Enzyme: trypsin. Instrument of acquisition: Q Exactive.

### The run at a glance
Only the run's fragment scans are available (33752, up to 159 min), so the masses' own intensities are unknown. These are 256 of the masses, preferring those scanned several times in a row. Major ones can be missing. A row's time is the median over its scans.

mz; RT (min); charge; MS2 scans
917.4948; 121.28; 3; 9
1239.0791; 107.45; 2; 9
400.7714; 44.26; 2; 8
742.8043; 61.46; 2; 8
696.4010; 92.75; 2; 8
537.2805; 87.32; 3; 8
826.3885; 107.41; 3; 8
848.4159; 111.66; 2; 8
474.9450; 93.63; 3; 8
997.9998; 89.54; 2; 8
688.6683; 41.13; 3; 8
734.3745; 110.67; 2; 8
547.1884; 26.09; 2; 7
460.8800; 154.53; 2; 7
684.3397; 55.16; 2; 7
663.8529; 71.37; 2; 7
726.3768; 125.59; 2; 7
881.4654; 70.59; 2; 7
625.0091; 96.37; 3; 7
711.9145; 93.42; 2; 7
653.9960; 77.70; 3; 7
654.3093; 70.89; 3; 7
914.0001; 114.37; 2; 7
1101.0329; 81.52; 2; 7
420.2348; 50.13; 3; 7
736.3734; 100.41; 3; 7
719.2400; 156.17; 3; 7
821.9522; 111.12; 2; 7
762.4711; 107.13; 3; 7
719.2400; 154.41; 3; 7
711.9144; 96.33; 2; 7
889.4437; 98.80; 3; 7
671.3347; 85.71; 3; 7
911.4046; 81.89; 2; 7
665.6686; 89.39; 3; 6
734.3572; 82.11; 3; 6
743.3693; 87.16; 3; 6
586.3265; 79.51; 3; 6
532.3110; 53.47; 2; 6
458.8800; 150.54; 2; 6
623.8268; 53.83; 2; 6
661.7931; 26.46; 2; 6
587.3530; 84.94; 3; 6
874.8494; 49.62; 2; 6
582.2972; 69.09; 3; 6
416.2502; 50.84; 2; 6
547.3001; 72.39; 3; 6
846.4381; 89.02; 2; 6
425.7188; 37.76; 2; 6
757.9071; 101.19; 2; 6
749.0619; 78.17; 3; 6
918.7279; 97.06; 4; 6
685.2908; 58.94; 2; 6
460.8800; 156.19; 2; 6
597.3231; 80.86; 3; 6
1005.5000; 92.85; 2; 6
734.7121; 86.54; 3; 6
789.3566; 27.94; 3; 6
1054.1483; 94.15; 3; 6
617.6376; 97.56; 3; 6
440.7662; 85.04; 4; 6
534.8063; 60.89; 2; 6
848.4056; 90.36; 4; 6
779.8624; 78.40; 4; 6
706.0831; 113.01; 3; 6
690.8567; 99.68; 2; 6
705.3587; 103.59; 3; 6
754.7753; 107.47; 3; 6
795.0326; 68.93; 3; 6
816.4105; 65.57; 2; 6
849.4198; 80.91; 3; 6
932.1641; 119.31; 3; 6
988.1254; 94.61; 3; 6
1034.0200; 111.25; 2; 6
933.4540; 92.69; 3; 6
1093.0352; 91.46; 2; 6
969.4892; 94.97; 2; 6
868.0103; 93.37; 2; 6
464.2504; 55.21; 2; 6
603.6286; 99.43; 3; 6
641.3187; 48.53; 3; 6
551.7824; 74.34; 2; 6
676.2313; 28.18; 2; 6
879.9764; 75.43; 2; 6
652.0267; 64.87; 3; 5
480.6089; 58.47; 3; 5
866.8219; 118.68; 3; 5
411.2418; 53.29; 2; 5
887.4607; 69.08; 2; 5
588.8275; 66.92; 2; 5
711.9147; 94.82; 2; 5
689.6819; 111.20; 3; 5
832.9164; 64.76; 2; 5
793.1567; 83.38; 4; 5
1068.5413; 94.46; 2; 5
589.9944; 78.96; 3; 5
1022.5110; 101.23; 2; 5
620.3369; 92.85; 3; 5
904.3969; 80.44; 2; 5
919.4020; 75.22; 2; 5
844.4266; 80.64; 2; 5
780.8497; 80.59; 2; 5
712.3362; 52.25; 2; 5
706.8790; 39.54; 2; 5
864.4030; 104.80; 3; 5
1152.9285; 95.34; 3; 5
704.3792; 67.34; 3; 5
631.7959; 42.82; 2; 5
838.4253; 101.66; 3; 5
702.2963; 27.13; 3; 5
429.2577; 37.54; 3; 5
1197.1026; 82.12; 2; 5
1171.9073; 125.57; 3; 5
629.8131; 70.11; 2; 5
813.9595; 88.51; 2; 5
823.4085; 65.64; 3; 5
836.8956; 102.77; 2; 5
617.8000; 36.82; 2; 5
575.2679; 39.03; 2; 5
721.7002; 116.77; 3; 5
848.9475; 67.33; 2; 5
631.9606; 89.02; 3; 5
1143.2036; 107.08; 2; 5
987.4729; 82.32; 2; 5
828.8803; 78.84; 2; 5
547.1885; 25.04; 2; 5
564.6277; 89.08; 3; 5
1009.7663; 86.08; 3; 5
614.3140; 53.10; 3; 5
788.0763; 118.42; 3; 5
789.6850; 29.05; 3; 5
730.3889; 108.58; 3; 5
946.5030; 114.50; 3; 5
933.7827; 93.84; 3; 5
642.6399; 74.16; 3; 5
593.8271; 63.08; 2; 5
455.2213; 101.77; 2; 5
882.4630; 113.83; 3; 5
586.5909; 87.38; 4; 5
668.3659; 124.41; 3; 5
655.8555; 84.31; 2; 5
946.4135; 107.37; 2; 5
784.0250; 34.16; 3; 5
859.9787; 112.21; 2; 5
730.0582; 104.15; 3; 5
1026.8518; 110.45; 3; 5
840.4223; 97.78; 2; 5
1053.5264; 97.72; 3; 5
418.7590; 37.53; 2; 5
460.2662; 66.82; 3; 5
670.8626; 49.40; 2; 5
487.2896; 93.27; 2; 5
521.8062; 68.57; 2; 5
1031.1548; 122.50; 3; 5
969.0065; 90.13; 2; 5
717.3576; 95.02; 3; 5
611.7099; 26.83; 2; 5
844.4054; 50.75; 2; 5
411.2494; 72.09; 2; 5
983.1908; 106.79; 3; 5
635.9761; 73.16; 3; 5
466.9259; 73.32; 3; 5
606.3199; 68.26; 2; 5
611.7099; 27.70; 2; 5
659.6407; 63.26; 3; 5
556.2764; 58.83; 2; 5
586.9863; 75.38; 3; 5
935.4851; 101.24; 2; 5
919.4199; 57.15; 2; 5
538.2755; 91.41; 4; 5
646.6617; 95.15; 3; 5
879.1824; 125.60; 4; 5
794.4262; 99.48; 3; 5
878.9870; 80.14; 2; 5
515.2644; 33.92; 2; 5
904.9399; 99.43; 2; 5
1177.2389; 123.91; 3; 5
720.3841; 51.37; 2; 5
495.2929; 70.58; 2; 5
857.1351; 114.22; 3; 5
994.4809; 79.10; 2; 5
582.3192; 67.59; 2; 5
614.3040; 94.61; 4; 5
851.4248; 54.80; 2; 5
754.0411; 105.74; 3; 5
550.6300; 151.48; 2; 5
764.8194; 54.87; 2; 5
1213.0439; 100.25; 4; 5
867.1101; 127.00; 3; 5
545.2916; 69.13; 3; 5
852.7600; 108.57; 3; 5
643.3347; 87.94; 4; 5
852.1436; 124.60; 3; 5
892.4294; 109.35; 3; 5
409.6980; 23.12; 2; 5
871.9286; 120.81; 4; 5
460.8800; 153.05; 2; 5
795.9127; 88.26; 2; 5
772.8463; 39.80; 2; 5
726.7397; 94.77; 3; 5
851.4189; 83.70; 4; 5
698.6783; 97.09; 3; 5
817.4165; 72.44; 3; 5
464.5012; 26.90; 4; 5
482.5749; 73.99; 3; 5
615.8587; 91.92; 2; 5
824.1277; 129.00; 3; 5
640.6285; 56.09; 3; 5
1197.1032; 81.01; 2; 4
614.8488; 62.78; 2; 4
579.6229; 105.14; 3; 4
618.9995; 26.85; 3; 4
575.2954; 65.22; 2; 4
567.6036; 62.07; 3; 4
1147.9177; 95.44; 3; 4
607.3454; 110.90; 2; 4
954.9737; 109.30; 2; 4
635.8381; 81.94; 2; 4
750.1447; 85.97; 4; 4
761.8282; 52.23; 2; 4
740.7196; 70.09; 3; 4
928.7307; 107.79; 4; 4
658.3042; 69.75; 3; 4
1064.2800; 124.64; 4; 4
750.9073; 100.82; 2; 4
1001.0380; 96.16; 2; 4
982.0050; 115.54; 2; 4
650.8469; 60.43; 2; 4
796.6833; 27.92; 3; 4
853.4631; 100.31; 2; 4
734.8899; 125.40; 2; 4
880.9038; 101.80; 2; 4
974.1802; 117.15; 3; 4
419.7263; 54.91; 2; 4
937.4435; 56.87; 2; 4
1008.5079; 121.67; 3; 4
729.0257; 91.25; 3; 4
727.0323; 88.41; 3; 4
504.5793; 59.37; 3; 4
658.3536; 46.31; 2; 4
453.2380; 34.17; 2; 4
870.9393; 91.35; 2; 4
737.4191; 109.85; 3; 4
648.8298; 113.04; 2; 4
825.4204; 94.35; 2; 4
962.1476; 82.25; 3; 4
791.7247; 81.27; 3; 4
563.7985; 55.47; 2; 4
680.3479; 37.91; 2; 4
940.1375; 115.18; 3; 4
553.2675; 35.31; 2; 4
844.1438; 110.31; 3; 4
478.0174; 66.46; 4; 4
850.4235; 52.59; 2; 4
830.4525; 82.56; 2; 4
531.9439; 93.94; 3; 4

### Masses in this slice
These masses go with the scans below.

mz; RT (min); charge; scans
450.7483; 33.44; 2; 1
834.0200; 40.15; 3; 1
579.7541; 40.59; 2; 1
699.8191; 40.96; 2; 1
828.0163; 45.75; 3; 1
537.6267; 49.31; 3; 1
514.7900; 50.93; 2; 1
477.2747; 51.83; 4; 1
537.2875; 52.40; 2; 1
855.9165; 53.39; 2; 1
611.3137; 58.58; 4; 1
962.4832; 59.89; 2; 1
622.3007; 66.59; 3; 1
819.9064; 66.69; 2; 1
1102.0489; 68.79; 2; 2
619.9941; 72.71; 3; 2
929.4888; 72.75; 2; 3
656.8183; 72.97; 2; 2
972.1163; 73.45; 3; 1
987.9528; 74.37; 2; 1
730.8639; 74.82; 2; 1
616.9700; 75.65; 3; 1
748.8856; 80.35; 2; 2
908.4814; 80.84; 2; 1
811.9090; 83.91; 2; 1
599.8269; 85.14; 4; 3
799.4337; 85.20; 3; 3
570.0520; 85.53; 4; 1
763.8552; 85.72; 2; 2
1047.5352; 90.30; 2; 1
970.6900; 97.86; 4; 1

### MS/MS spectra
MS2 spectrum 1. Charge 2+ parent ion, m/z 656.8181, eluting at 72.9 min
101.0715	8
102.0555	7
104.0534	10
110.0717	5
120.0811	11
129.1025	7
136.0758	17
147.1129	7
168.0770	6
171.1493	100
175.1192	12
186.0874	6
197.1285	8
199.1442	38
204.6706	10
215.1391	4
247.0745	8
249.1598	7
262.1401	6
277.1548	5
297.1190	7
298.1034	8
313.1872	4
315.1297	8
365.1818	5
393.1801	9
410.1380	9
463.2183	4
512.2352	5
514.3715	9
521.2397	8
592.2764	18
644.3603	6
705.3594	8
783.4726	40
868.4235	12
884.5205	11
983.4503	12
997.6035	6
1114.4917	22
Candidates, best first:
1) VVMDYLAQMDK	99%
Fragment matches: {"a2+": 171.15, "b2+": 199.14, "y9+": 1114.49, "y5+": 592.28, "imm. Y": 136.08, "y8+": 983.45, "y7+": 868.42, "imm. M": 104.05, "y3+": 393.18, "internal-MDY": 410.14, "internal-MD": 247.07, "imm. Q": 101.07, "y6+": 705.36, "y4+": 521.24, "y1+": 147.11, "internal-YL-CO": 249.16, "y1-H2O+": 129.10, "y2+": 262.14, "internal-YL": 277.15, "internal-LAQ": 313.19, "internal-DYLA": 463.22}
Probably co-isolated: QGELTPGDIILR [z=2] - y1+ 175.12, b2+ 186.09, b3+ 315.13, y4+ 514.37, y7+ 783.47, y8+ 884.52, y9+ 997.60

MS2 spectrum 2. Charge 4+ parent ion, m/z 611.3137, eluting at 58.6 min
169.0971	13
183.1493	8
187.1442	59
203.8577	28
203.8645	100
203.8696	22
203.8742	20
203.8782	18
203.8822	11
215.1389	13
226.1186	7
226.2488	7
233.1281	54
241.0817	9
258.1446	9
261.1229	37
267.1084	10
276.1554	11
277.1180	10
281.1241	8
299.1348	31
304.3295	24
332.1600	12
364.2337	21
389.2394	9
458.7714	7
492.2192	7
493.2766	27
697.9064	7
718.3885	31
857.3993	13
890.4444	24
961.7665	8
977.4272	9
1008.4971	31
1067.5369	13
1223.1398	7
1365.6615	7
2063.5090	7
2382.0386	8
Candidates, best first:
1) ILHEPQPYVPSNPIHESDIEK	90%
Fragment matches: {"b6+": 718.39, "b4+": 493.28, "b3+": 364.23, "y9+": 1067.54, "y7+": 857.40, "y2+": 276.16, "y3+": 389.24, "y2-H2O+": 258.14, "y12+": 1365.66}

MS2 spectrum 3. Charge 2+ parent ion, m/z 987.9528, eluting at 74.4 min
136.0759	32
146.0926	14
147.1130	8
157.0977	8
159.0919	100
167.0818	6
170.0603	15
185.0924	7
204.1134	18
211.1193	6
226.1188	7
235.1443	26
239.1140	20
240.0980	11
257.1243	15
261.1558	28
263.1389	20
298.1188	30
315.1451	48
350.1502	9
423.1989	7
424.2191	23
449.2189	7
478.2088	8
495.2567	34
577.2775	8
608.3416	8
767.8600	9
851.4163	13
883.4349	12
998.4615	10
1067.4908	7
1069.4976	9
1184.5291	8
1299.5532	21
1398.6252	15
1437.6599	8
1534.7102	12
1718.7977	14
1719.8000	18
Candidates, best first:
1) VYWQVDDADGSMIAYNK	99%
Fragment matches: {"imm. W": 159.09, "internal-WQ": 315.15, "y4+": 495.26, "imm. Y": 136.08, "y2+": 261.16, "a2+": 235.14, "y3+": 424.22, "y12+": 1299.55, "b2+": 263.14, "y13+": 1398.63, "y8+": 883.43, "y9+": 998.46, "internal-YW": 350.15, "y10+": 1069.50, "internal-YWQ": 478.21, "y5+": 608.34, "y11+": 1184.53, "y1+": 147.11, "b4+": 577.28, "b3+": 449.22}
Probably co-isolated: QQPSPPC(cam)LTDWGNVGYR [z=2] - b2+ 257.12, y7+ 851.42, y9+ 1067.49, y12+ 1437.66, y13+ 1534.71, y15+ 1718.80

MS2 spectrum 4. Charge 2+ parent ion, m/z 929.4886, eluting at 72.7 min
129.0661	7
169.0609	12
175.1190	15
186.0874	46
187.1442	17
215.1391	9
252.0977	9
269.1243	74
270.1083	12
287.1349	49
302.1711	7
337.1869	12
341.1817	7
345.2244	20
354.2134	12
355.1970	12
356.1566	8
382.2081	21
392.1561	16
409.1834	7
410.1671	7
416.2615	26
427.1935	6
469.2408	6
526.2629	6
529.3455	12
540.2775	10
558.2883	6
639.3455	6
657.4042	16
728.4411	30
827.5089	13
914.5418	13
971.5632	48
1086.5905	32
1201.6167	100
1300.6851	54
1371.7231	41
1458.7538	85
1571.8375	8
Candidates, best first:
1) GQTISAVDDGSVAQIAGLR	99%
Fragment matches: {"y12+": 1201.62, "y15+": 1458.75, "b3-H2O+": 269.12, "y13+": 1300.69, "b3+": 287.13, "y10+": 971.56, "b2+": 186.09, "y14+": 1371.72, "y11+": 1086.59, "y7+": 728.44, "y4+": 416.26, "b4-H2O+": 382.21, "y3+": 345.22, "internal-TI-CO": 187.14, "y6+": 657.40, "y1+": 175.12, "y8+": 827.51, "y9+": 914.54, "b2-NH3+": 169.06, "y5+": 529.35, "b3-NH3+": 270.11, "b6-H2O+": 540.28, "internal-TI": 215.14, "y16+": 1571.84, "internal-TIS": 302.17, "internal-AG": 129.07, "b5-H2O+": 469.24, "b7-H2O+": 639.35, "b6+": 558.29}

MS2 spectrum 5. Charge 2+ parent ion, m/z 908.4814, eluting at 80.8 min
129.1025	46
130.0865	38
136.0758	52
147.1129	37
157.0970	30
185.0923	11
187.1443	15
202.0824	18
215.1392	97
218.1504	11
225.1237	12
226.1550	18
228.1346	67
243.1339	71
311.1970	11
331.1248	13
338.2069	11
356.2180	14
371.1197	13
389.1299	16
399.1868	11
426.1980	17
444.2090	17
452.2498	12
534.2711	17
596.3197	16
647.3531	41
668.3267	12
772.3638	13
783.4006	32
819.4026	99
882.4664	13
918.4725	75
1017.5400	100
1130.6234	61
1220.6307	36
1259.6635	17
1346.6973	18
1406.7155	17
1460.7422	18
Candidates, best first:
1) EILNSEIVVGDLC(cam)QVK	99%
Fragment matches: {"y9+": 1017.54, "y7+": 819.40, "a2+": 215.14, "y8+": 918.47, "b2+": 243.13, "internal-LN": 228.13, "y10+": 1130.62, "y1-H2O+": 129.10, "y5+": 647.35, "y1-NH3+": 130.09, "y1+": 147.11, "internal-VG": 157.10, "y12+": 1346.70, "y13+": 1460.74, "internal-NS": 202.08, "y4+": 534.27, "y11+": 1259.66, "internal-LNSE": 444.21, "b3+": 356.22, "internal-NSE": 331.12, "b2-H2O+": 225.12, "b4-H2O+": 452.25, "b6-H2O+": 668.33, "b3-H2O+": 338.21}

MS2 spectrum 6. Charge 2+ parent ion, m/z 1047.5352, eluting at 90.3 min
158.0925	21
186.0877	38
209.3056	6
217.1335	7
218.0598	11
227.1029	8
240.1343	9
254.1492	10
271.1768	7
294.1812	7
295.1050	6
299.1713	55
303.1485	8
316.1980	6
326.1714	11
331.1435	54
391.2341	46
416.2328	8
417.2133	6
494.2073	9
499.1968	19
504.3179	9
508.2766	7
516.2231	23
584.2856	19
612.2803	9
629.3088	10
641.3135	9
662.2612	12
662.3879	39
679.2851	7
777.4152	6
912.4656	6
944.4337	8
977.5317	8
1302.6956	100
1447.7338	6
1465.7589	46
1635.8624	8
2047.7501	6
Candidates, best first:
1) NALC(cam)GIYPEVTVDGTLPFK	99%
Fragment matches: {"y12+": 1302.70, "b3+": 299.17, "internal-LC(cam)G": 331.14, "y13+": 1465.76, "y3+": 391.23, "y6+": 662.39, "b2+": 186.09, "b5+": 516.22, "a2+": 158.09, "b5-NH3+": 499.20, "internal-C(cam)G": 218.06, "internal-PEV": 326.17, "b6+": 629.31, "b6-NH3+": 612.28, "y4+": 504.32, "internal-PEVTVD": 641.31, "internal-C(cam)GIY": 494.21, "internal-PE": 227.10, "y15+": 1635.86, "y9+": 977.53, "a3+": 271.18, "y2+": 294.18, "y7+": 777.42}

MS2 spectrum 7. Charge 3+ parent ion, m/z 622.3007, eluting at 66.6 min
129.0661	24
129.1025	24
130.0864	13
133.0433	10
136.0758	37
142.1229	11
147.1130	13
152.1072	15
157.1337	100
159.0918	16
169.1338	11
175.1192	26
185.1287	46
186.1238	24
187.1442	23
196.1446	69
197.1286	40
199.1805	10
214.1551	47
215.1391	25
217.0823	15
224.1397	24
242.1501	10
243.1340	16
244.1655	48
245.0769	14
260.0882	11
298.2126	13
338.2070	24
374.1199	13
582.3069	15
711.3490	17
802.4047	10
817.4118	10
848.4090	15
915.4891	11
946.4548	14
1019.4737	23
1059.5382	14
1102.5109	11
Candidates, best first:
1) QILALC(cam)M(ox)GNHELYMR	90%
Fragment matches: {"a2+": 214.16, "imm. Y": 136.08, "y1+": 175.12, "b3-NH3+": 338.21, "b2-H2O+": 224.14, "y8+": 1019.47, "y5+": 711.35, "y4+": 582.31, "y6+": 848.41, "internal-ILA": 298.21, "y9-CH4SO+": 1102.51, "b2+": 242.15, "imm. C(cam)": 133.04}

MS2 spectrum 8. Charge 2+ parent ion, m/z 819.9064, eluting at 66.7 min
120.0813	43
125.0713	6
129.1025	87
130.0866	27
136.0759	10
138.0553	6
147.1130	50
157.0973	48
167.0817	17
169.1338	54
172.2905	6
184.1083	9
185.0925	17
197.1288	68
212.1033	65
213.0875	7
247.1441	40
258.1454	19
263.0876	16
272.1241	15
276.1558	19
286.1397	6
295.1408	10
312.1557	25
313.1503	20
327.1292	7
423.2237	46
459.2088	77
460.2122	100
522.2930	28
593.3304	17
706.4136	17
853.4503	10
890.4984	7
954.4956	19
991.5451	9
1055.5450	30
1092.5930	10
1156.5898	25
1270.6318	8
Candidates, best first:
1) GVDPNTTTM(ox)LAVFEK	99%
Fragment matches: {"a2+": 129.10, "internal-PN": 212.10, "y1+": 147.11, "b2+": 157.10, "y3+": 423.22, "imm. F": 120.08, "internal-VF": 247.14, "y9+": 1055.55, "y4+": 522.29, "y1-NH3+": 130.09, "internal-VDP": 312.16, "y10+": 1156.59, "internal-PNT": 313.15, "y2-H2O+": 258.15, "y2+": 276.16, "y8+": 954.50, "internal-DP-CO": 185.09, "y5+": 593.33, "y6+": 706.41, "b3+": 272.12, "y7+": 853.45, "internal-PNT-H2O": 295.14, "y10-CH4SO+": 1092.59, "internal-PN-CO": 184.11, "y9-CH4SO+": 991.55, "y11+": 1270.63, "internal-DPN": 327.13, "internal-DP": 213.09, "y8-CH4SO+": 890.50}

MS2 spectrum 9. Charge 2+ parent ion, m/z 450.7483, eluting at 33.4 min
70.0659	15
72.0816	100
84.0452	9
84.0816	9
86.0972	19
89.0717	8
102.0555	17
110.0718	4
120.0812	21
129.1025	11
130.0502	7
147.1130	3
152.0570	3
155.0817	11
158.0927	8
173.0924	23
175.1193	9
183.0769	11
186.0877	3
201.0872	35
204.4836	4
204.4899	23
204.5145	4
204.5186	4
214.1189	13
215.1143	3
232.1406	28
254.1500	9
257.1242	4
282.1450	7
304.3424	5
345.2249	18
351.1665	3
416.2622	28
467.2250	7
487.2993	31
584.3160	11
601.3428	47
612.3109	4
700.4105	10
Candidates, best first:
1) EAVNAALGR	99%
Fragment matches: {"imm. V": 72.08, "y6+": 601.34, "b2+": 201.09, "y5+": 487.30, "y4+": 416.26, "y2+": 232.14, "a2+": 173.09, "imm. L/I": 86.10, "y3+": 345.22, "a1+": 102.06, "internal-VN": 214.12, "y6-NH3+": 584.32, "b2-H2O+": 183.08, "y7+": 700.41, "imm. E-H2O": 84.05, "y1+": 175.12, "y1-NH3+": 158.09, "b5-H2O+": 467.23, "b3-H2O+": 282.15, "internal-NAA": 257.12, "internal-NA": 186.09, "y2-NH3+": 215.11}

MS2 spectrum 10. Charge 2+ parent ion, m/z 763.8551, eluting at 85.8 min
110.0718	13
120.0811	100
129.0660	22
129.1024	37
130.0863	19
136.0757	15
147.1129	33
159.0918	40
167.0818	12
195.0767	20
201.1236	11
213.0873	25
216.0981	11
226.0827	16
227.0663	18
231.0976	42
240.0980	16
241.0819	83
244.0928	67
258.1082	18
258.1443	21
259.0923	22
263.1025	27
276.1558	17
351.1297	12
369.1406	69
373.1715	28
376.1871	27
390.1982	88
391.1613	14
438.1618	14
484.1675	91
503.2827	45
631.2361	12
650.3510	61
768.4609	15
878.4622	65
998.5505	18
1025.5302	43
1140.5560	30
Candidates, best first:
1) EEQDFIDFLNEK	99%
Fragment matches: {"imm. F": 120.08, "b4-H2O+": 484.17, "y3+": 390.20, "b2-H2O+": 241.08, "b3-H2O+": 369.14, "internal-QD": 244.09, "y7+": 878.46, "y5+": 650.35, "y4+": 503.28, "y8+": 1025.53, "a2+": 231.10, "y1-H2O+": 129.10, "y1+": 147.11, "y9+": 1140.56, "y3-NH3+": 373.17, "internal-DFI": 376.19, "internal-DF": 263.10, "b2+": 259.09, "y2-H2O+": 258.14, "y1-NH3+": 130.09, "internal-EQ": 258.11, "y2+": 276.16, "internal-EQ-H2O": 240.10, "internal-QDF": 391.16, "b5-H2O+": 631.24, "internal-QD-CO": 216.10}

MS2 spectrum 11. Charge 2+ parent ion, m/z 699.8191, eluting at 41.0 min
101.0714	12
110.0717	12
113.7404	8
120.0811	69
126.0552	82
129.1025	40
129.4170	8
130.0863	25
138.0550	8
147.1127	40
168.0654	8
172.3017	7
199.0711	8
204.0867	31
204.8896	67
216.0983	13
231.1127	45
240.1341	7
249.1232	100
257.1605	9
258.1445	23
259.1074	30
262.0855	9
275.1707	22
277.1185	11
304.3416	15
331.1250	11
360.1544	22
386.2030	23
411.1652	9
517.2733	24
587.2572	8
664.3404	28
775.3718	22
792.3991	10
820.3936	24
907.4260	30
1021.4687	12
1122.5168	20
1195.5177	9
Candidates, best first:
1) EFTNDQFNQQK	99%
Fragment matches: {"a2+": 249.12, "imm. F": 120.08, "y1+": 147.11, "y1-H2O+": 129.10, "y7+": 907.43, "b2-H2O+": 259.11, "y5+": 664.34, "y1-NH3+": 130.09, "y4+": 517.27, "y2-NH3+": 258.14, "y3-NH3+": 386.20, "y6-NH3+": 775.37, "y2+": 275.17, "b3-H2O+": 360.15, "y9+": 1122.52, "internal-TN": 216.10, "imm. Q": 101.07, "y8+": 1021.47, "b2+": 277.12, "internal-TND": 331.13, "y6+": 792.40, "y2-H2O+": 257.16}

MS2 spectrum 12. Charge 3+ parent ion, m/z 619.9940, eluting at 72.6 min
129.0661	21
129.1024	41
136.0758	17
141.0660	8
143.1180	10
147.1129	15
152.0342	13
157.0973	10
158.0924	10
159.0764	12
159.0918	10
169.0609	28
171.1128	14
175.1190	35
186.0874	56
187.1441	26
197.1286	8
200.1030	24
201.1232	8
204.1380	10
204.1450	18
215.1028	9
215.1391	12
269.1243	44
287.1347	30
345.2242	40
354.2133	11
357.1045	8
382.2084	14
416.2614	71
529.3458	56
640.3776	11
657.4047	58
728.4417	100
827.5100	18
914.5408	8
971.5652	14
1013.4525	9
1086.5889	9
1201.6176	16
The same neutral mass as scan 4, at another charge and at about the same time. Recurring here: scan 4's y5+, y6+, y7+, y8+, y9+, y10+, y11+ and y12+.
Candidates, best first:
1) GQTISAVDDGSVAQIAGLR	99%
Fragment matches: {"y7+": 728.44, "y4+": 416.26, "y6+": 657.40, "b2+": 186.09, "y5+": 529.35, "b3-H2O+": 269.12, "y3+": 345.22, "y1+": 175.12, "b3+": 287.13, "b2-NH3+": 169.06, "internal-TI-CO": 187.14, "internal-AQ": 200.10, "internal-AG": 129.07, "y8+": 827.51, "y12+": 1201.62, "internal-AV": 171.11, "b4-H2O+": 382.21, "y10+": 971.57, "internal-TI": 215.14, "internal-SA": 159.08, "y6-NH3+": 640.38, "internal-AV-CO": 143.12, "a2+": 158.09, "y11+": 1086.59, "b11-H2O+": 1013.45, "internal-VD": 215.10, "internal-IS": 201.12, "y9+": 914.54, "internal-SA-H2O": 141.07, "internal-TI-H2O": 197.13}

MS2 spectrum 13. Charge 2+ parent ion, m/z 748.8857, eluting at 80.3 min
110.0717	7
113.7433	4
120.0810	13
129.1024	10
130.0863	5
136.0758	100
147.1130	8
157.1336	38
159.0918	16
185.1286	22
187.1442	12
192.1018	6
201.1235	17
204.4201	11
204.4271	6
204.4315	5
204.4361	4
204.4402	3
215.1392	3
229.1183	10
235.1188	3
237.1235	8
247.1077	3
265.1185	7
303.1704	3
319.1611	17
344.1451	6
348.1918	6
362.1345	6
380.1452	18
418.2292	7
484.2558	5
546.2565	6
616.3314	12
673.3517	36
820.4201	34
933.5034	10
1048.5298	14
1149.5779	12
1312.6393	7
Candidates, best first:
1) ALYTDIFGPTVGDK	99%
Fragment matches: {"imm. Y": 136.08, "a2+": 157.13, "y7+": 673.35, "y8+": 820.42, "b2+": 185.13, "internal-YTD": 380.15, "internal-TV": 201.12, "y3+": 319.16, "y10+": 1048.53, "imm. F": 120.08, "y6+": 616.33, "y11+": 1149.58, "y1-H2O+": 129.10, "y9+": 933.50, "internal-DI": 229.12, "internal-YT-CO": 237.12, "y1+": 147.11, "internal-YT": 265.12, "y4+": 418.23, "y12+": 1312.64, "internal-YTD-H2O": 362.13, "b3+": 348.19, "b5-H2O+": 546.26, "y1-NH3+": 130.09, "internal-YT-H2O": 247.11}

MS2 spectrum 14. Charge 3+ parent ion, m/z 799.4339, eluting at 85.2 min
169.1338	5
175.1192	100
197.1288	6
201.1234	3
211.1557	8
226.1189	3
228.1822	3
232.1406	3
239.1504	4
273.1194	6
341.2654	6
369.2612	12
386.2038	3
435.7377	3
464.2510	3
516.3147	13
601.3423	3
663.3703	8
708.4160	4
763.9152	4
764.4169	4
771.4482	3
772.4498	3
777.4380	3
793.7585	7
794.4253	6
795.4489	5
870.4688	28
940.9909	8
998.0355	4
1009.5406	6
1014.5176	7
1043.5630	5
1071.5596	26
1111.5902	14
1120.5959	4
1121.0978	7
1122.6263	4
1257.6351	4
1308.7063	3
Candidates, best first:
1) RVLPGGQSFEWLRPQELLDR	90%
Fragment matches: {"y1+": 175.12, "y7+": 870.47, "b10+": 1071.56, "b19++": 1111.59, "y4+": 516.31, "b3+": 369.26, "y10++": 663.37, "b16++": 940.99, "p-NH3+++": 793.76, "y17++": 1014.52, "y19++ 13C": 1121.10, "y8-NH3+": 1009.54, "y2-NH3+": 273.12, "a3+": 341.27, "b8+": 795.45, "a10+": 1043.56, "y9-NH3+": 1122.63, "b13++ 13C": 764.42, "b11+": 1257.64, "b2-NH3+": 239.15, "y19++": 1120.60, "b13++": 763.92, "b7+": 708.42, "a2+": 228.18, "y10-NH3+": 1308.71, "y3-NH3+": 386.20, "b8-H2O+": 777.44, "y7++": 435.74, "internal-PQ": 226.12}

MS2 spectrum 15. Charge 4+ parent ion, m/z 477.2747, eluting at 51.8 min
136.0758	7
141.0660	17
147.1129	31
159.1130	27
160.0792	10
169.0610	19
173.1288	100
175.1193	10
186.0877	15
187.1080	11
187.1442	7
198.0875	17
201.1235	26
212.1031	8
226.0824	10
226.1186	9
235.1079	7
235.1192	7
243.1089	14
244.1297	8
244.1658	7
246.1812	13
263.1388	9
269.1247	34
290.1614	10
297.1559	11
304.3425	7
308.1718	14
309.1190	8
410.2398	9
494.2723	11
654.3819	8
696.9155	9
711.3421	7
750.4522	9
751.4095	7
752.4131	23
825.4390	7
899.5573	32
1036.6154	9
Candidates, best first:
1) ANGATVSVGIHPSKVEIVK	90%
Fragment matches: {"y8+": 899.56, "y1+": 147.11, "b2-NH3+": 169.06, "b2+": 186.09, "b3+": 243.11, "internal-GIH": 308.17, "y2+": 246.18, "b3-NH3+": 226.08, "y9+": 1036.62, "internal-SVG-H2O": 226.12, "y13++": 696.92, "internal-SVG": 244.13, "internal-PSKVEI": 654.38}

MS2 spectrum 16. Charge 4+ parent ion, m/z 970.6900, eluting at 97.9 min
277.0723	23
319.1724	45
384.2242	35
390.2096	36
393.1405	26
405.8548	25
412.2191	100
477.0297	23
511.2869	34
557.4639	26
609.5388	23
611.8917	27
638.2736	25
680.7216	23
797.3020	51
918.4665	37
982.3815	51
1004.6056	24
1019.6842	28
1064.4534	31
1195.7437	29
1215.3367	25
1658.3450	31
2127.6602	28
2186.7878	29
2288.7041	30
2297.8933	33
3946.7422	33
Candidates, best first:
1) SPNIVLADSDLDYAVEYSHSALFFNQGQC(cam)C(cam)SAGSR picked at isotope +1	55%
Fragment matches: {"b4+": 412.22, "y9+": 982.38, "y7+": 797.30, "y3+": 319.17, "y4+": 390.21, "a4+": 384.22, "b5+": 511.29}

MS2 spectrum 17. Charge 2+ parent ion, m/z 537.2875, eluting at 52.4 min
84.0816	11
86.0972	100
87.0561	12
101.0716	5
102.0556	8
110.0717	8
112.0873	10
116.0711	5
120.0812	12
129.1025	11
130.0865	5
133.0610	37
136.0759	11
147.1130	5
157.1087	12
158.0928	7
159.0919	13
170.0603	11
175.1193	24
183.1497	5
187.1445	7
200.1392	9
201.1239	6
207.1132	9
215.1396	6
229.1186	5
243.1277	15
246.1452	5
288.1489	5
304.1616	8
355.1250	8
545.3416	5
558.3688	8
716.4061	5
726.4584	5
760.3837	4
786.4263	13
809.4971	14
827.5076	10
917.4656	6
Candidates, best first:
1) RMPWISGAR	90%
Fragment matches: {"imm. L/I": 86.10, "y1+": 175.12, "imm. W": 159.09, "y7+": 786.43, "y1-H2O+": 157.11, "imm. R-NH3": 112.09, "y1-NH3+": 158.09, "y8+": 917.47, "b2+": 288.15}

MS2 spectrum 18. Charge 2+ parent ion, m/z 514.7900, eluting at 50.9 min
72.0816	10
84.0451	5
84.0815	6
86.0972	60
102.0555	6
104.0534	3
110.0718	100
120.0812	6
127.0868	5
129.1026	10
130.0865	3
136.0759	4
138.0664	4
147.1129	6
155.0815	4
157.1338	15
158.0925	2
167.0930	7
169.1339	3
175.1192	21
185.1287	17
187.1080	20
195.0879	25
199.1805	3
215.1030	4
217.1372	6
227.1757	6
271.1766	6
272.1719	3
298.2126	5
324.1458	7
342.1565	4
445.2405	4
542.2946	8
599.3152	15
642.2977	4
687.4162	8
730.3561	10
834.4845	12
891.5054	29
Candidates, best first:
1) HGFSVNVIR	90%
Fragment matches: {"imm. H": 110.07, "imm. L/I": 86.10, "y8+": 891.51, "b2+": 195.09, "y1+": 175.12, "internal-SV": 187.11, "y7+": 834.48, "imm. V": 72.08, "y6+": 687.42, "b3-H2O+": 324.15, "a2+": 167.09, "imm. F": 120.08, "y2-NH3+": 271.18, "b6+": 642.30, "b3+": 342.16, "y1-NH3+": 158.09}

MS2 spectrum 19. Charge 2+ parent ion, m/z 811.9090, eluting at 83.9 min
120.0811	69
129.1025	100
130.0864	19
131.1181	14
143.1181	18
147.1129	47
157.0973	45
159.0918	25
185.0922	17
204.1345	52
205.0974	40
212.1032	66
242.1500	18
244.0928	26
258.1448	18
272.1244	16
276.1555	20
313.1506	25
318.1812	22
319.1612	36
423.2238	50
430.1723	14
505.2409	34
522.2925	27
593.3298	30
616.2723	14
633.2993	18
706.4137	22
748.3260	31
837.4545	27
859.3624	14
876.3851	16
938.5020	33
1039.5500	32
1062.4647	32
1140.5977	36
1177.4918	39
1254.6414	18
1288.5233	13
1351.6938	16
Compared with scan 8, this peptide measures about 15.99 Da lighter. Recurring here: scan 8's b2+, b3+, y1+, y2+, y3+, y4+, y5+ and y6+. Moved by the same mass: that scan's y7+ to 837.45, y8+ to 938.50, y9+ to 1039.55, y10+ to 1140.60, y11+ to 1254.64.
Candidates, best first:
1) GVDPNTTTMLAVFEK	99%
Fragment matches: {"a2+": 129.10, "imm. F": 120.08, "internal-PN": 212.10, "y3+": 423.22, "y1+": 147.11, "b2+": 157.10, "y10+": 1140.60, "y8+": 938.50, "y9+": 1039.55, "y5+": 593.33, "y4+": 522.29, "y7+": 837.45, "internal-PNT": 313.15, "internal-AVF": 318.18, "y6+": 706.41, "y2+": 276.16, "y1-NH3+": 130.09, "y2-H2O+": 258.14, "y11+": 1254.64, "b3+": 272.12, "y12+": 1351.69}

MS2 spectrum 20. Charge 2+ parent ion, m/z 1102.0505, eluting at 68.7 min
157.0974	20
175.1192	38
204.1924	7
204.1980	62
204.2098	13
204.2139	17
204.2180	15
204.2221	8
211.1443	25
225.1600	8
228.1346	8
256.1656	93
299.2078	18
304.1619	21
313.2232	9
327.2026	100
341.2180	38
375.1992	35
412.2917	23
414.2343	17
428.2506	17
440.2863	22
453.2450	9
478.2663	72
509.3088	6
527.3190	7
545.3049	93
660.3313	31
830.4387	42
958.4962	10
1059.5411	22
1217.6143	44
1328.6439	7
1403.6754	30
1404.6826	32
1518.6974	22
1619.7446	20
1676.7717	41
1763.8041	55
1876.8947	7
Candidates, best first:
1) GVVSLAGTN(deam)GEGTTQGLDGLAER	95%
Fragment matches: {"y5+": 545.30, "b3+": 256.17, "y12+": 1217.61, "y8+": 830.44, "y17+": 1676.77, "y1+": 175.12, "y3+": 375.20, "y14+ 13C": 1404.68, "y6+": 660.33, "y14+": 1403.68, "y15+": 1518.70, "y10+": 1059.54, "y2+": 304.16, "b2+": 157.10, "y16+": 1619.74, "y9+": 958.50, "b6+": 527.32, "y13-H2O+": 1328.64, "b6-H2O+": 509.31}

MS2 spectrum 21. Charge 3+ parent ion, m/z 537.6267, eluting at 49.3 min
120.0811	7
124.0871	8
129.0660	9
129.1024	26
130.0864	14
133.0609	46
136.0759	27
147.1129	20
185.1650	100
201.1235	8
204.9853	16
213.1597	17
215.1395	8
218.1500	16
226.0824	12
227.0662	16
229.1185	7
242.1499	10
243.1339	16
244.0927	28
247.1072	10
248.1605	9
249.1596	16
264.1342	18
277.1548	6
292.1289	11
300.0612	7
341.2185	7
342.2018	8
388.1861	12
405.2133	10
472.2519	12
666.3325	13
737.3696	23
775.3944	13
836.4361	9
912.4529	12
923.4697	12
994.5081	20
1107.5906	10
Candidates, best first:
1) VIQYLASVAGHSHTK	99%
Fragment matches: {"a2+": 185.17, "imm. Y": 136.08, "y1-H2O+": 129.10, "y7+": 737.37, "y10+": 994.51, "y1+": 147.11, "internal-QY-CO": 264.13, "b2+": 213.16, "internal-YL-CO": 249.16, "y1-NH3+": 130.09, "y6+": 666.33, "y9+": 923.47, "y4+": 472.25, "internal-QY": 292.13, "internal-IQY": 405.21, "y11+": 1107.59, "internal-IQ": 242.15, "internal-AG": 129.07, "y2+": 248.16, "y8+": 836.44, "b3+": 341.22, "internal-YL": 277.15}

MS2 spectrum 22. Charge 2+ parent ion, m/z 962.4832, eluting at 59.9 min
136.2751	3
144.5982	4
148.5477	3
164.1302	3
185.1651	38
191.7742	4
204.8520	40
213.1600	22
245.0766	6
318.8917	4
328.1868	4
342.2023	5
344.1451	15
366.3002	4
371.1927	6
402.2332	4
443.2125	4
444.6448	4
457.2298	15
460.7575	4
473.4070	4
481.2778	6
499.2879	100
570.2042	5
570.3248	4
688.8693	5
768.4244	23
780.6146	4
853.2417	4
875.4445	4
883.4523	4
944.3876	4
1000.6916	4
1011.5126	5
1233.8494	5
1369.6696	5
Candidates, best first:
1) LVEDVEDLQDPTAPPSAK	99%
Fragment matches: {"y5+": 499.29, "a2+": 185.17, "y8+": 768.42, "b2+": 213.16, "internal-VED": 344.15, "b4+": 457.23, "internal-ED": 245.08, "y5-H2O+": 481.28, "b3+": 342.20, "y10+": 1011.51, "internal-VEDV": 443.21, "y6+": 570.32, "y9+": 883.45, "y4+": 402.23}

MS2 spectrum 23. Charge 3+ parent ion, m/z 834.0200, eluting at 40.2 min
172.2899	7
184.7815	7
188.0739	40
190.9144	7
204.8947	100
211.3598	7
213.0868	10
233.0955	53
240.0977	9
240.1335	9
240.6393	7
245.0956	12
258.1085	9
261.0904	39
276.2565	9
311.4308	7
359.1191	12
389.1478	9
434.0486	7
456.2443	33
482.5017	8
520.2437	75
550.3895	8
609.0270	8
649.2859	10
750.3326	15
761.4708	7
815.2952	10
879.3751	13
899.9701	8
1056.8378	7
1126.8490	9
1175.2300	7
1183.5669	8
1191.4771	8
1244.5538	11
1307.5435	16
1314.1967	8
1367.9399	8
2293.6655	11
Candidates, best first:
1) MEQGTEEEKEPAEMETEPM(ox)EK picked at isotope +2	80%
2) MEQGTEEEKEPAEMETEP(ox)MEK picked at isotope +2	5%
The peaks do not settle the modification site.
Fragment matches for the first candidate: {"y4+": 520.24, "a2+": 233.10, "b2+": 261.09, "y4-CH4SO+": 456.24, "y11+": 1307.54, "y6+": 750.33, "y7+": 879.38, "y5+": 649.29, "b3+": 389.15, "b10+": 1191.48}

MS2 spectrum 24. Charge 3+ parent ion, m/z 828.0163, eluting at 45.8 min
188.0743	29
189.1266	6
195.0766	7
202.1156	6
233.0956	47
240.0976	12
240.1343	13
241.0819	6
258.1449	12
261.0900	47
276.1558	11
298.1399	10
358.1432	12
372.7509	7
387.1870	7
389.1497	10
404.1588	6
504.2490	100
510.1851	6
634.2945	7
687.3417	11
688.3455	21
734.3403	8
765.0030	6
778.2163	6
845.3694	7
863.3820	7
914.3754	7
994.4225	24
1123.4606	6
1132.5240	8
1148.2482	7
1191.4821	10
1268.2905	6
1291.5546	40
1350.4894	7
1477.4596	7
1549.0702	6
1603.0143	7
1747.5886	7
Candidates, best first:
1) MEQGTEEEKEPAEMETEPMEK	90%
Fragment matches: {"y4+": 504.25, "b2+": 261.09, "a2+": 233.10, "y11+": 1291.55, "y8+": 994.42, "y2-H2O+": 258.14, "internal-EPM": 358.14, "y2+": 276.16, "b10+": 1191.48, "internal-EPA": 298.14, "b3+": 389.15, "y6+": 734.34, "y7+": 863.38, "internal-EEK": 387.19, "y7-H2O+": 845.37, "y9+": 1123.46}

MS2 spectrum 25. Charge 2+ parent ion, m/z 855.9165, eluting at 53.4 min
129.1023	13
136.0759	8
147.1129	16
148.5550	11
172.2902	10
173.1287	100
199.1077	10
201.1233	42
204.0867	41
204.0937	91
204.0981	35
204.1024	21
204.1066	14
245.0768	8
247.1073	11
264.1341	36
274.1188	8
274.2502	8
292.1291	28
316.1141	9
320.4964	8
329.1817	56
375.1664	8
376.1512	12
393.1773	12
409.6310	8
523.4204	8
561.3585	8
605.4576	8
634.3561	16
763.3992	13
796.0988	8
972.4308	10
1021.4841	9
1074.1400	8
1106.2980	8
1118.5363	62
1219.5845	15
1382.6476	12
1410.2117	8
Candidates, best first:
1) TVQYTPEEEGPYAVK	99%
Fragment matches: {"a2+": 173.13, "y10+": 1118.54, "b3+": 329.18, "b2+": 201.12, "internal-QY-CO": 264.13, "internal-QY": 292.13, "y6+": 634.36, "y1+": 147.11, "y11+": 1219.58, "y7+": 763.40, "y1-H2O+": 129.10, "y12+": 1382.65, "internal-QYT": 393.18, "internal-TP": 199.11, "internal-EEG": 316.11, "y9+": 1021.48, "internal-QYT-H2O": 375.17, "imm. Y": 136.08}

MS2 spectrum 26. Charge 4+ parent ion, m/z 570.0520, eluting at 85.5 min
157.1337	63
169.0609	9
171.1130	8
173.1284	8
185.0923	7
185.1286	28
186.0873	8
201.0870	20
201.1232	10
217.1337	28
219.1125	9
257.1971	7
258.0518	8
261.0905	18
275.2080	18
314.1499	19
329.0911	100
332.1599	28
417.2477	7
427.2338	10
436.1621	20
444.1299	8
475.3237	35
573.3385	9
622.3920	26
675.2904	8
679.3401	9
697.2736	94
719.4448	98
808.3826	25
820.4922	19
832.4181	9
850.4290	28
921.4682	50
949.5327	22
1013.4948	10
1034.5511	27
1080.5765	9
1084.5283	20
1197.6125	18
Candidates, best first:
1) IAEVEHLELYMETPFSLKK	99%
Fragment matches: {"y6+": 719.44, "a2+": 157.13, "b8+": 921.47, "y4+": 475.32, "internal-PFS": 332.16, "b2+": 185.13, "b9+": 1034.55, "y5+": 622.39, "y8+": 949.53, "internal-AE": 201.09, "y7+": 820.49, "internal-PFS-H2O": 314.15, "internal-ME": 261.09, "y2+": 275.21, "b10+": 1197.61, "internal-SL": 201.12, "y9+": 1080.58, "internal-PFSLK": 573.34, "b6+": 679.34, "internal-SL-CO": 173.13, "y2-H2O+": 257.20}

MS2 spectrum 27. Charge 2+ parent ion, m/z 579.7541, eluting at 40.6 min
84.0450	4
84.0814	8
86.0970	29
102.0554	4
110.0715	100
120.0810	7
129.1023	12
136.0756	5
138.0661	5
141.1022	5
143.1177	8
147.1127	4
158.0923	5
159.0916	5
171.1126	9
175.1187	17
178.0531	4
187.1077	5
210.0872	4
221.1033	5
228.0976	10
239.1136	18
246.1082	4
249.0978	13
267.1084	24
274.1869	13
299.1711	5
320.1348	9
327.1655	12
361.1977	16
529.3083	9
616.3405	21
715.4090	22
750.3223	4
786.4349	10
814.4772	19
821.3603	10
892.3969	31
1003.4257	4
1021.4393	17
Candidates, best first:
1) HEAAMEEWR	99%
Fragment matches: {"imm. H": 110.07, "y7+": 892.40, "b2+": 267.11, "a2+": 239.11, "y1+": 175.12, "y8+": 1021.44, "y2+": 361.20, "b2-H2O+": 249.10, "y6+": 821.36, "b3-H2O+": 320.13, "y1-NH3+": 158.09, "imm. W": 159.09, "imm. E-H2O": 84.05, "y8-H2O+": 1003.43, "imm. E": 102.06, "y5+": 750.32}
Probably co-isolated: ASSVVVSGTPVR [z=2] - b3+ 246.11, y2+ 274.19, y5+ 529.31, y6+ 616.34, y7+ 715.41, y8+ 814.48

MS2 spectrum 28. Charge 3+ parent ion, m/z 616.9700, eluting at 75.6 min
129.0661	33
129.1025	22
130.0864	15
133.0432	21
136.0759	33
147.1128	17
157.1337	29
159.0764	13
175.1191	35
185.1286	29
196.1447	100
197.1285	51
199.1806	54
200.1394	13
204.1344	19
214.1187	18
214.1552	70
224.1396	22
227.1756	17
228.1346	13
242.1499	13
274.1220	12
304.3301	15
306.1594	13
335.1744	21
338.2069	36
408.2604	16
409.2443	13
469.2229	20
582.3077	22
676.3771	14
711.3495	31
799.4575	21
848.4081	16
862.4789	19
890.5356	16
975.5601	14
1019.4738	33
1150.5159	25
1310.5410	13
Compared with scan 7, the neutral mass is about 15.99 Da lighter. The peaks in common include scan 7's b2+, y1+, y4+, y5+, y6+ and y8+.
Candidates, best first:
1) QILALC(cam)MGNHELYMR	99%
Fragment matches: {"a2+": 214.16, "internal-IL-CO": 199.18, "b3-NH3+": 338.21, "y1+": 175.12, "imm. Y": 136.08, "y8+": 1019.47, "y5+": 711.35, "internal-LA-CO": 157.13, "internal-LA": 185.13, "y9+": 1150.52, "y4+": 582.31, "b2-H2O+": 224.14, "imm. C(cam)": 133.04, "y3+": 469.22, "internal-IL": 227.18, "y6+": 848.41, "b4-H2O+": 408.26, "y2+": 306.16, "y10+": 1310.54, "b4-NH3+": 409.24, "b2+": 242.15, "internal-LC(cam)": 274.12}

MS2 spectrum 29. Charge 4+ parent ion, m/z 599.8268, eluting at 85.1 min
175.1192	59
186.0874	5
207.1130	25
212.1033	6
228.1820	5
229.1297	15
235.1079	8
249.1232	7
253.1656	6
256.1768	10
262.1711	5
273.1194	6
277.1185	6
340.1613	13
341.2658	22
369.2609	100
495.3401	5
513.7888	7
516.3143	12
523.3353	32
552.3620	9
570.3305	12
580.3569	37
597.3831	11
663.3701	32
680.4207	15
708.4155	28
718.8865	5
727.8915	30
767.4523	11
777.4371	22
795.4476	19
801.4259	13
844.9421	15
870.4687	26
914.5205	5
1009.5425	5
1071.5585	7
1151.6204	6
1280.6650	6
The same neutral mass as scan 14, in a different charge state and at about the same time. The peaks in common include that scan's b3+, b7+, b8+, b10+, y1+, y4+, y7+ and y10++.
Candidates, best first:
1) RVLPGGQSFEWLRPQELLDR	99%
Fragment matches: {"b3+": 369.26, "y1+": 175.12, "b6+": 580.36, "b5+": 523.34, "y10++": 663.37, "y11++": 727.89, "b7+": 708.42, "y7+": 870.47, "internal-SF-CO": 207.11, "a3+": 341.27, "b8-H2O+": 777.44, "b8+": 795.45, "a7+": 680.42, "y13++": 844.94, "y12++": 801.43, "internal-PGGQ": 340.16, "y4+": 516.31, "y9++": 570.33, "a8+": 767.45, "b2+": 256.18, "a6+": 552.36, "internal-SF": 235.11, "internal-FE-CO": 249.12, "b10+": 1071.56, "y8++": 513.79, "internal-FE": 277.12, "b5-H2O++": 253.17, "y2-NH3+": 273.12, "internal-PGG": 212.10, "b5++": 262.17, "y11-H2O++": 718.89, "a2+": 228.18, "y8-NH3+": 1009.54, "internal-GQ": 186.09, "a5+": 495.34}

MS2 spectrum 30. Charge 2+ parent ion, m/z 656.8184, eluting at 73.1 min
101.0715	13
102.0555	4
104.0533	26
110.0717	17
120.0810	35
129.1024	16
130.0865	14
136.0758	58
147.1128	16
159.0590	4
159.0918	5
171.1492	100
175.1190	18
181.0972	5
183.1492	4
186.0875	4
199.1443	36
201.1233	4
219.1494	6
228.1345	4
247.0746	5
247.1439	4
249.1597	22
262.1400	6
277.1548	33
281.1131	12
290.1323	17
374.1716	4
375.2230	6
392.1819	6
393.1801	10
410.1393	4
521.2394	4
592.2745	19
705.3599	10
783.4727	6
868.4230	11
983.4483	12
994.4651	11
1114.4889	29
Same precursor as scan 1 and at about the same time. The peaks in common include that scan's y2+, y3+, y4+, y5+, y6+, y7+, y8+ and y9+.
Candidates, best first:
1) VVMDYLAQMDK	99%
Fragment matches: {"a2+": 171.15, "imm. Y": 136.08, "b2+": 199.14, "internal-YL": 277.15, "y9+": 1114.49, "imm. M": 104.05, "internal-YL-CO": 249.16, "y5+": 592.27, "y1+": 147.11, "y1-H2O+": 129.10, "y1-NH3+": 130.09, "imm. Q": 101.07, "y8+": 983.45, "y7+": 868.42, "y3+": 393.18, "y6+": 705.36, "y2+": 262.14, "internal-DYL": 392.18, "internal-MD": 247.07, "internal-MDY": 410.14, "y4+": 521.24}

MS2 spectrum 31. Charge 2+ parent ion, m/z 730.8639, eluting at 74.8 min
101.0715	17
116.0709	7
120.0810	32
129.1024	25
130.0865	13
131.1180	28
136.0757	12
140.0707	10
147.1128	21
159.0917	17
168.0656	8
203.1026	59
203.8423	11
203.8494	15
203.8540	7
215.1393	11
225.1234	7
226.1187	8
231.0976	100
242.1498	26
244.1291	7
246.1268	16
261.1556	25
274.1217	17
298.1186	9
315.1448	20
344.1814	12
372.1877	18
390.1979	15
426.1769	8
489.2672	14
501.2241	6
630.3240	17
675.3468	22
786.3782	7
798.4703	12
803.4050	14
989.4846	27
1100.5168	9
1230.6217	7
Candidates, best first:
1) TELQWQWVENK	99%
Fragment matches: {"b2+": 231.10, "a2+": 203.10, "y7+": 989.48, "internal-LQ": 242.15, "y2+": 261.16, "y1-H2O+": 129.10, "y5+": 675.35, "y1+": 147.11, "internal-QW": 315.14, "y3-H2O+": 372.19, "imm. W": 159.09, "imm. Q": 101.07, "y3+": 390.20, "y4+": 489.27, "y6+": 803.41, "y1-NH3+": 130.09, "b3+": 344.18, "y8-NH3+": 1100.52, "b6+": 786.38, "y9+": 1230.62, "y2-NH3+": 244.13, "internal-WQW": 501.22}

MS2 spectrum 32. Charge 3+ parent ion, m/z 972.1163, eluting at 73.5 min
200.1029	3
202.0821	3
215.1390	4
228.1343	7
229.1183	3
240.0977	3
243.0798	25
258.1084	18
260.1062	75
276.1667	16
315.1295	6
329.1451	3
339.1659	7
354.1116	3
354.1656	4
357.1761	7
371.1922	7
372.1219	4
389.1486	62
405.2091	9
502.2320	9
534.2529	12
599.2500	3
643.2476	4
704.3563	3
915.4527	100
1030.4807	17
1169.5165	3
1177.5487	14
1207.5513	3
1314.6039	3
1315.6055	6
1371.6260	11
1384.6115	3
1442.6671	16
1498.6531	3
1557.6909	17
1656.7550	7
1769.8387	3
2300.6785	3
Candidates, best first:
1) MQELNSQAQDLVDAGHFDPNAVEETR	99%
Fragment matches: {"y8+": 915.45, "b2+": 260.11, "b3+": 389.15, "b2-NH3+": 243.08, "internal-QE": 258.11, "y14+": 1557.69, "y2+": 276.17, "y13+": 1442.67, "y10+": 1177.55, "y4+": 534.25, "y12+": 1371.63, "y3+": 405.21, "b4+": 502.23, "internal-ELN": 357.18, "internal-ELN-H2O": 339.17, "y15+": 1656.76, "internal-QEL": 371.19, "internal-LN": 228.13, "internal-AQD": 315.13, "b3-NH3+": 372.12, "y16+": 1769.84, "internal-QA": 200.10, "y11+": 1314.60, "internal-QE-H2O": 240.10, "y6+": 704.36, "internal-DL": 229.12, "internal-NS": 202.08, "b5-NH3+": 599.25}

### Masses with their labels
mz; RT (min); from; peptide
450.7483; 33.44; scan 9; EAVNAALGR
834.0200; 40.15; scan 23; MEQGTEEEKEPAEMETEPM(ox)EK picked at isotope +2 (site uncertain)
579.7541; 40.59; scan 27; HEAAMEEWR
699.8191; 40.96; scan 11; EFTNDQFNQQK
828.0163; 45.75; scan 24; MEQGTEEEKEPAEMETEPMEK
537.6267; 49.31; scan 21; VIQYLASVAGHSHTK
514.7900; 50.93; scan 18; HGFSVNVIR
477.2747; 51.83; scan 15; ANGATVSVGIHPSKVEIVK
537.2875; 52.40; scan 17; RMPWISGAR
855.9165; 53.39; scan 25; TVQYTPEEEGPYAVK
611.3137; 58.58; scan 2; ILHEPQPYVPSNPIHESDIEK
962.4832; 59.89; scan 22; LVEDVEDLQDPTAPPSAK
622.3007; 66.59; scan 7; QILALC(cam)M(ox)GNHELYMR
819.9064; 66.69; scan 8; GVDPNTTTM(ox)LAVFEK
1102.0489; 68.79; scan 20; GVVSLAGTN(deam)GEGTTQGLDGLAER
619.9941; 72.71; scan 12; GQTISAVDDGSVAQIAGLR
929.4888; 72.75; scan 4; GQTISAVDDGSVAQIAGLR
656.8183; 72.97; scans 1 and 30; VVMDYLAQMDK
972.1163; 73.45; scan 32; MQELNSQAQDLVDAGHFDPNAVEETR
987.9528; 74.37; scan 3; VYWQVDDADGSMIAYNK
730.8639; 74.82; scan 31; TELQWQWVENK
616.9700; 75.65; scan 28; QILALC(cam)MGNHELYMR
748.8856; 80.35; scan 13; ALYTDIFGPTVGDK
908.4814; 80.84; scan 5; EILNSEIVVGDLC(cam)QVK
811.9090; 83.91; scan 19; GVDPNTTTMLAVFEK
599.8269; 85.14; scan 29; RVLPGGQSFEWLRPQELLDR
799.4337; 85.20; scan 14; RVLPGGQSFEWLRPQELLDR
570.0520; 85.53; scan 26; IAEVEHLELYMETPFSLKK
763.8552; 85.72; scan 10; EEQDFIDFLNEK
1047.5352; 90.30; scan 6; NALC(cam)GIYPEVTVDGTLPFK
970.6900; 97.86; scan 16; SPNIVLADSDLDYAVEYSHSALFFNQGQC(cam)C(cam)SAGSR picked at isotope +1 (uncertain)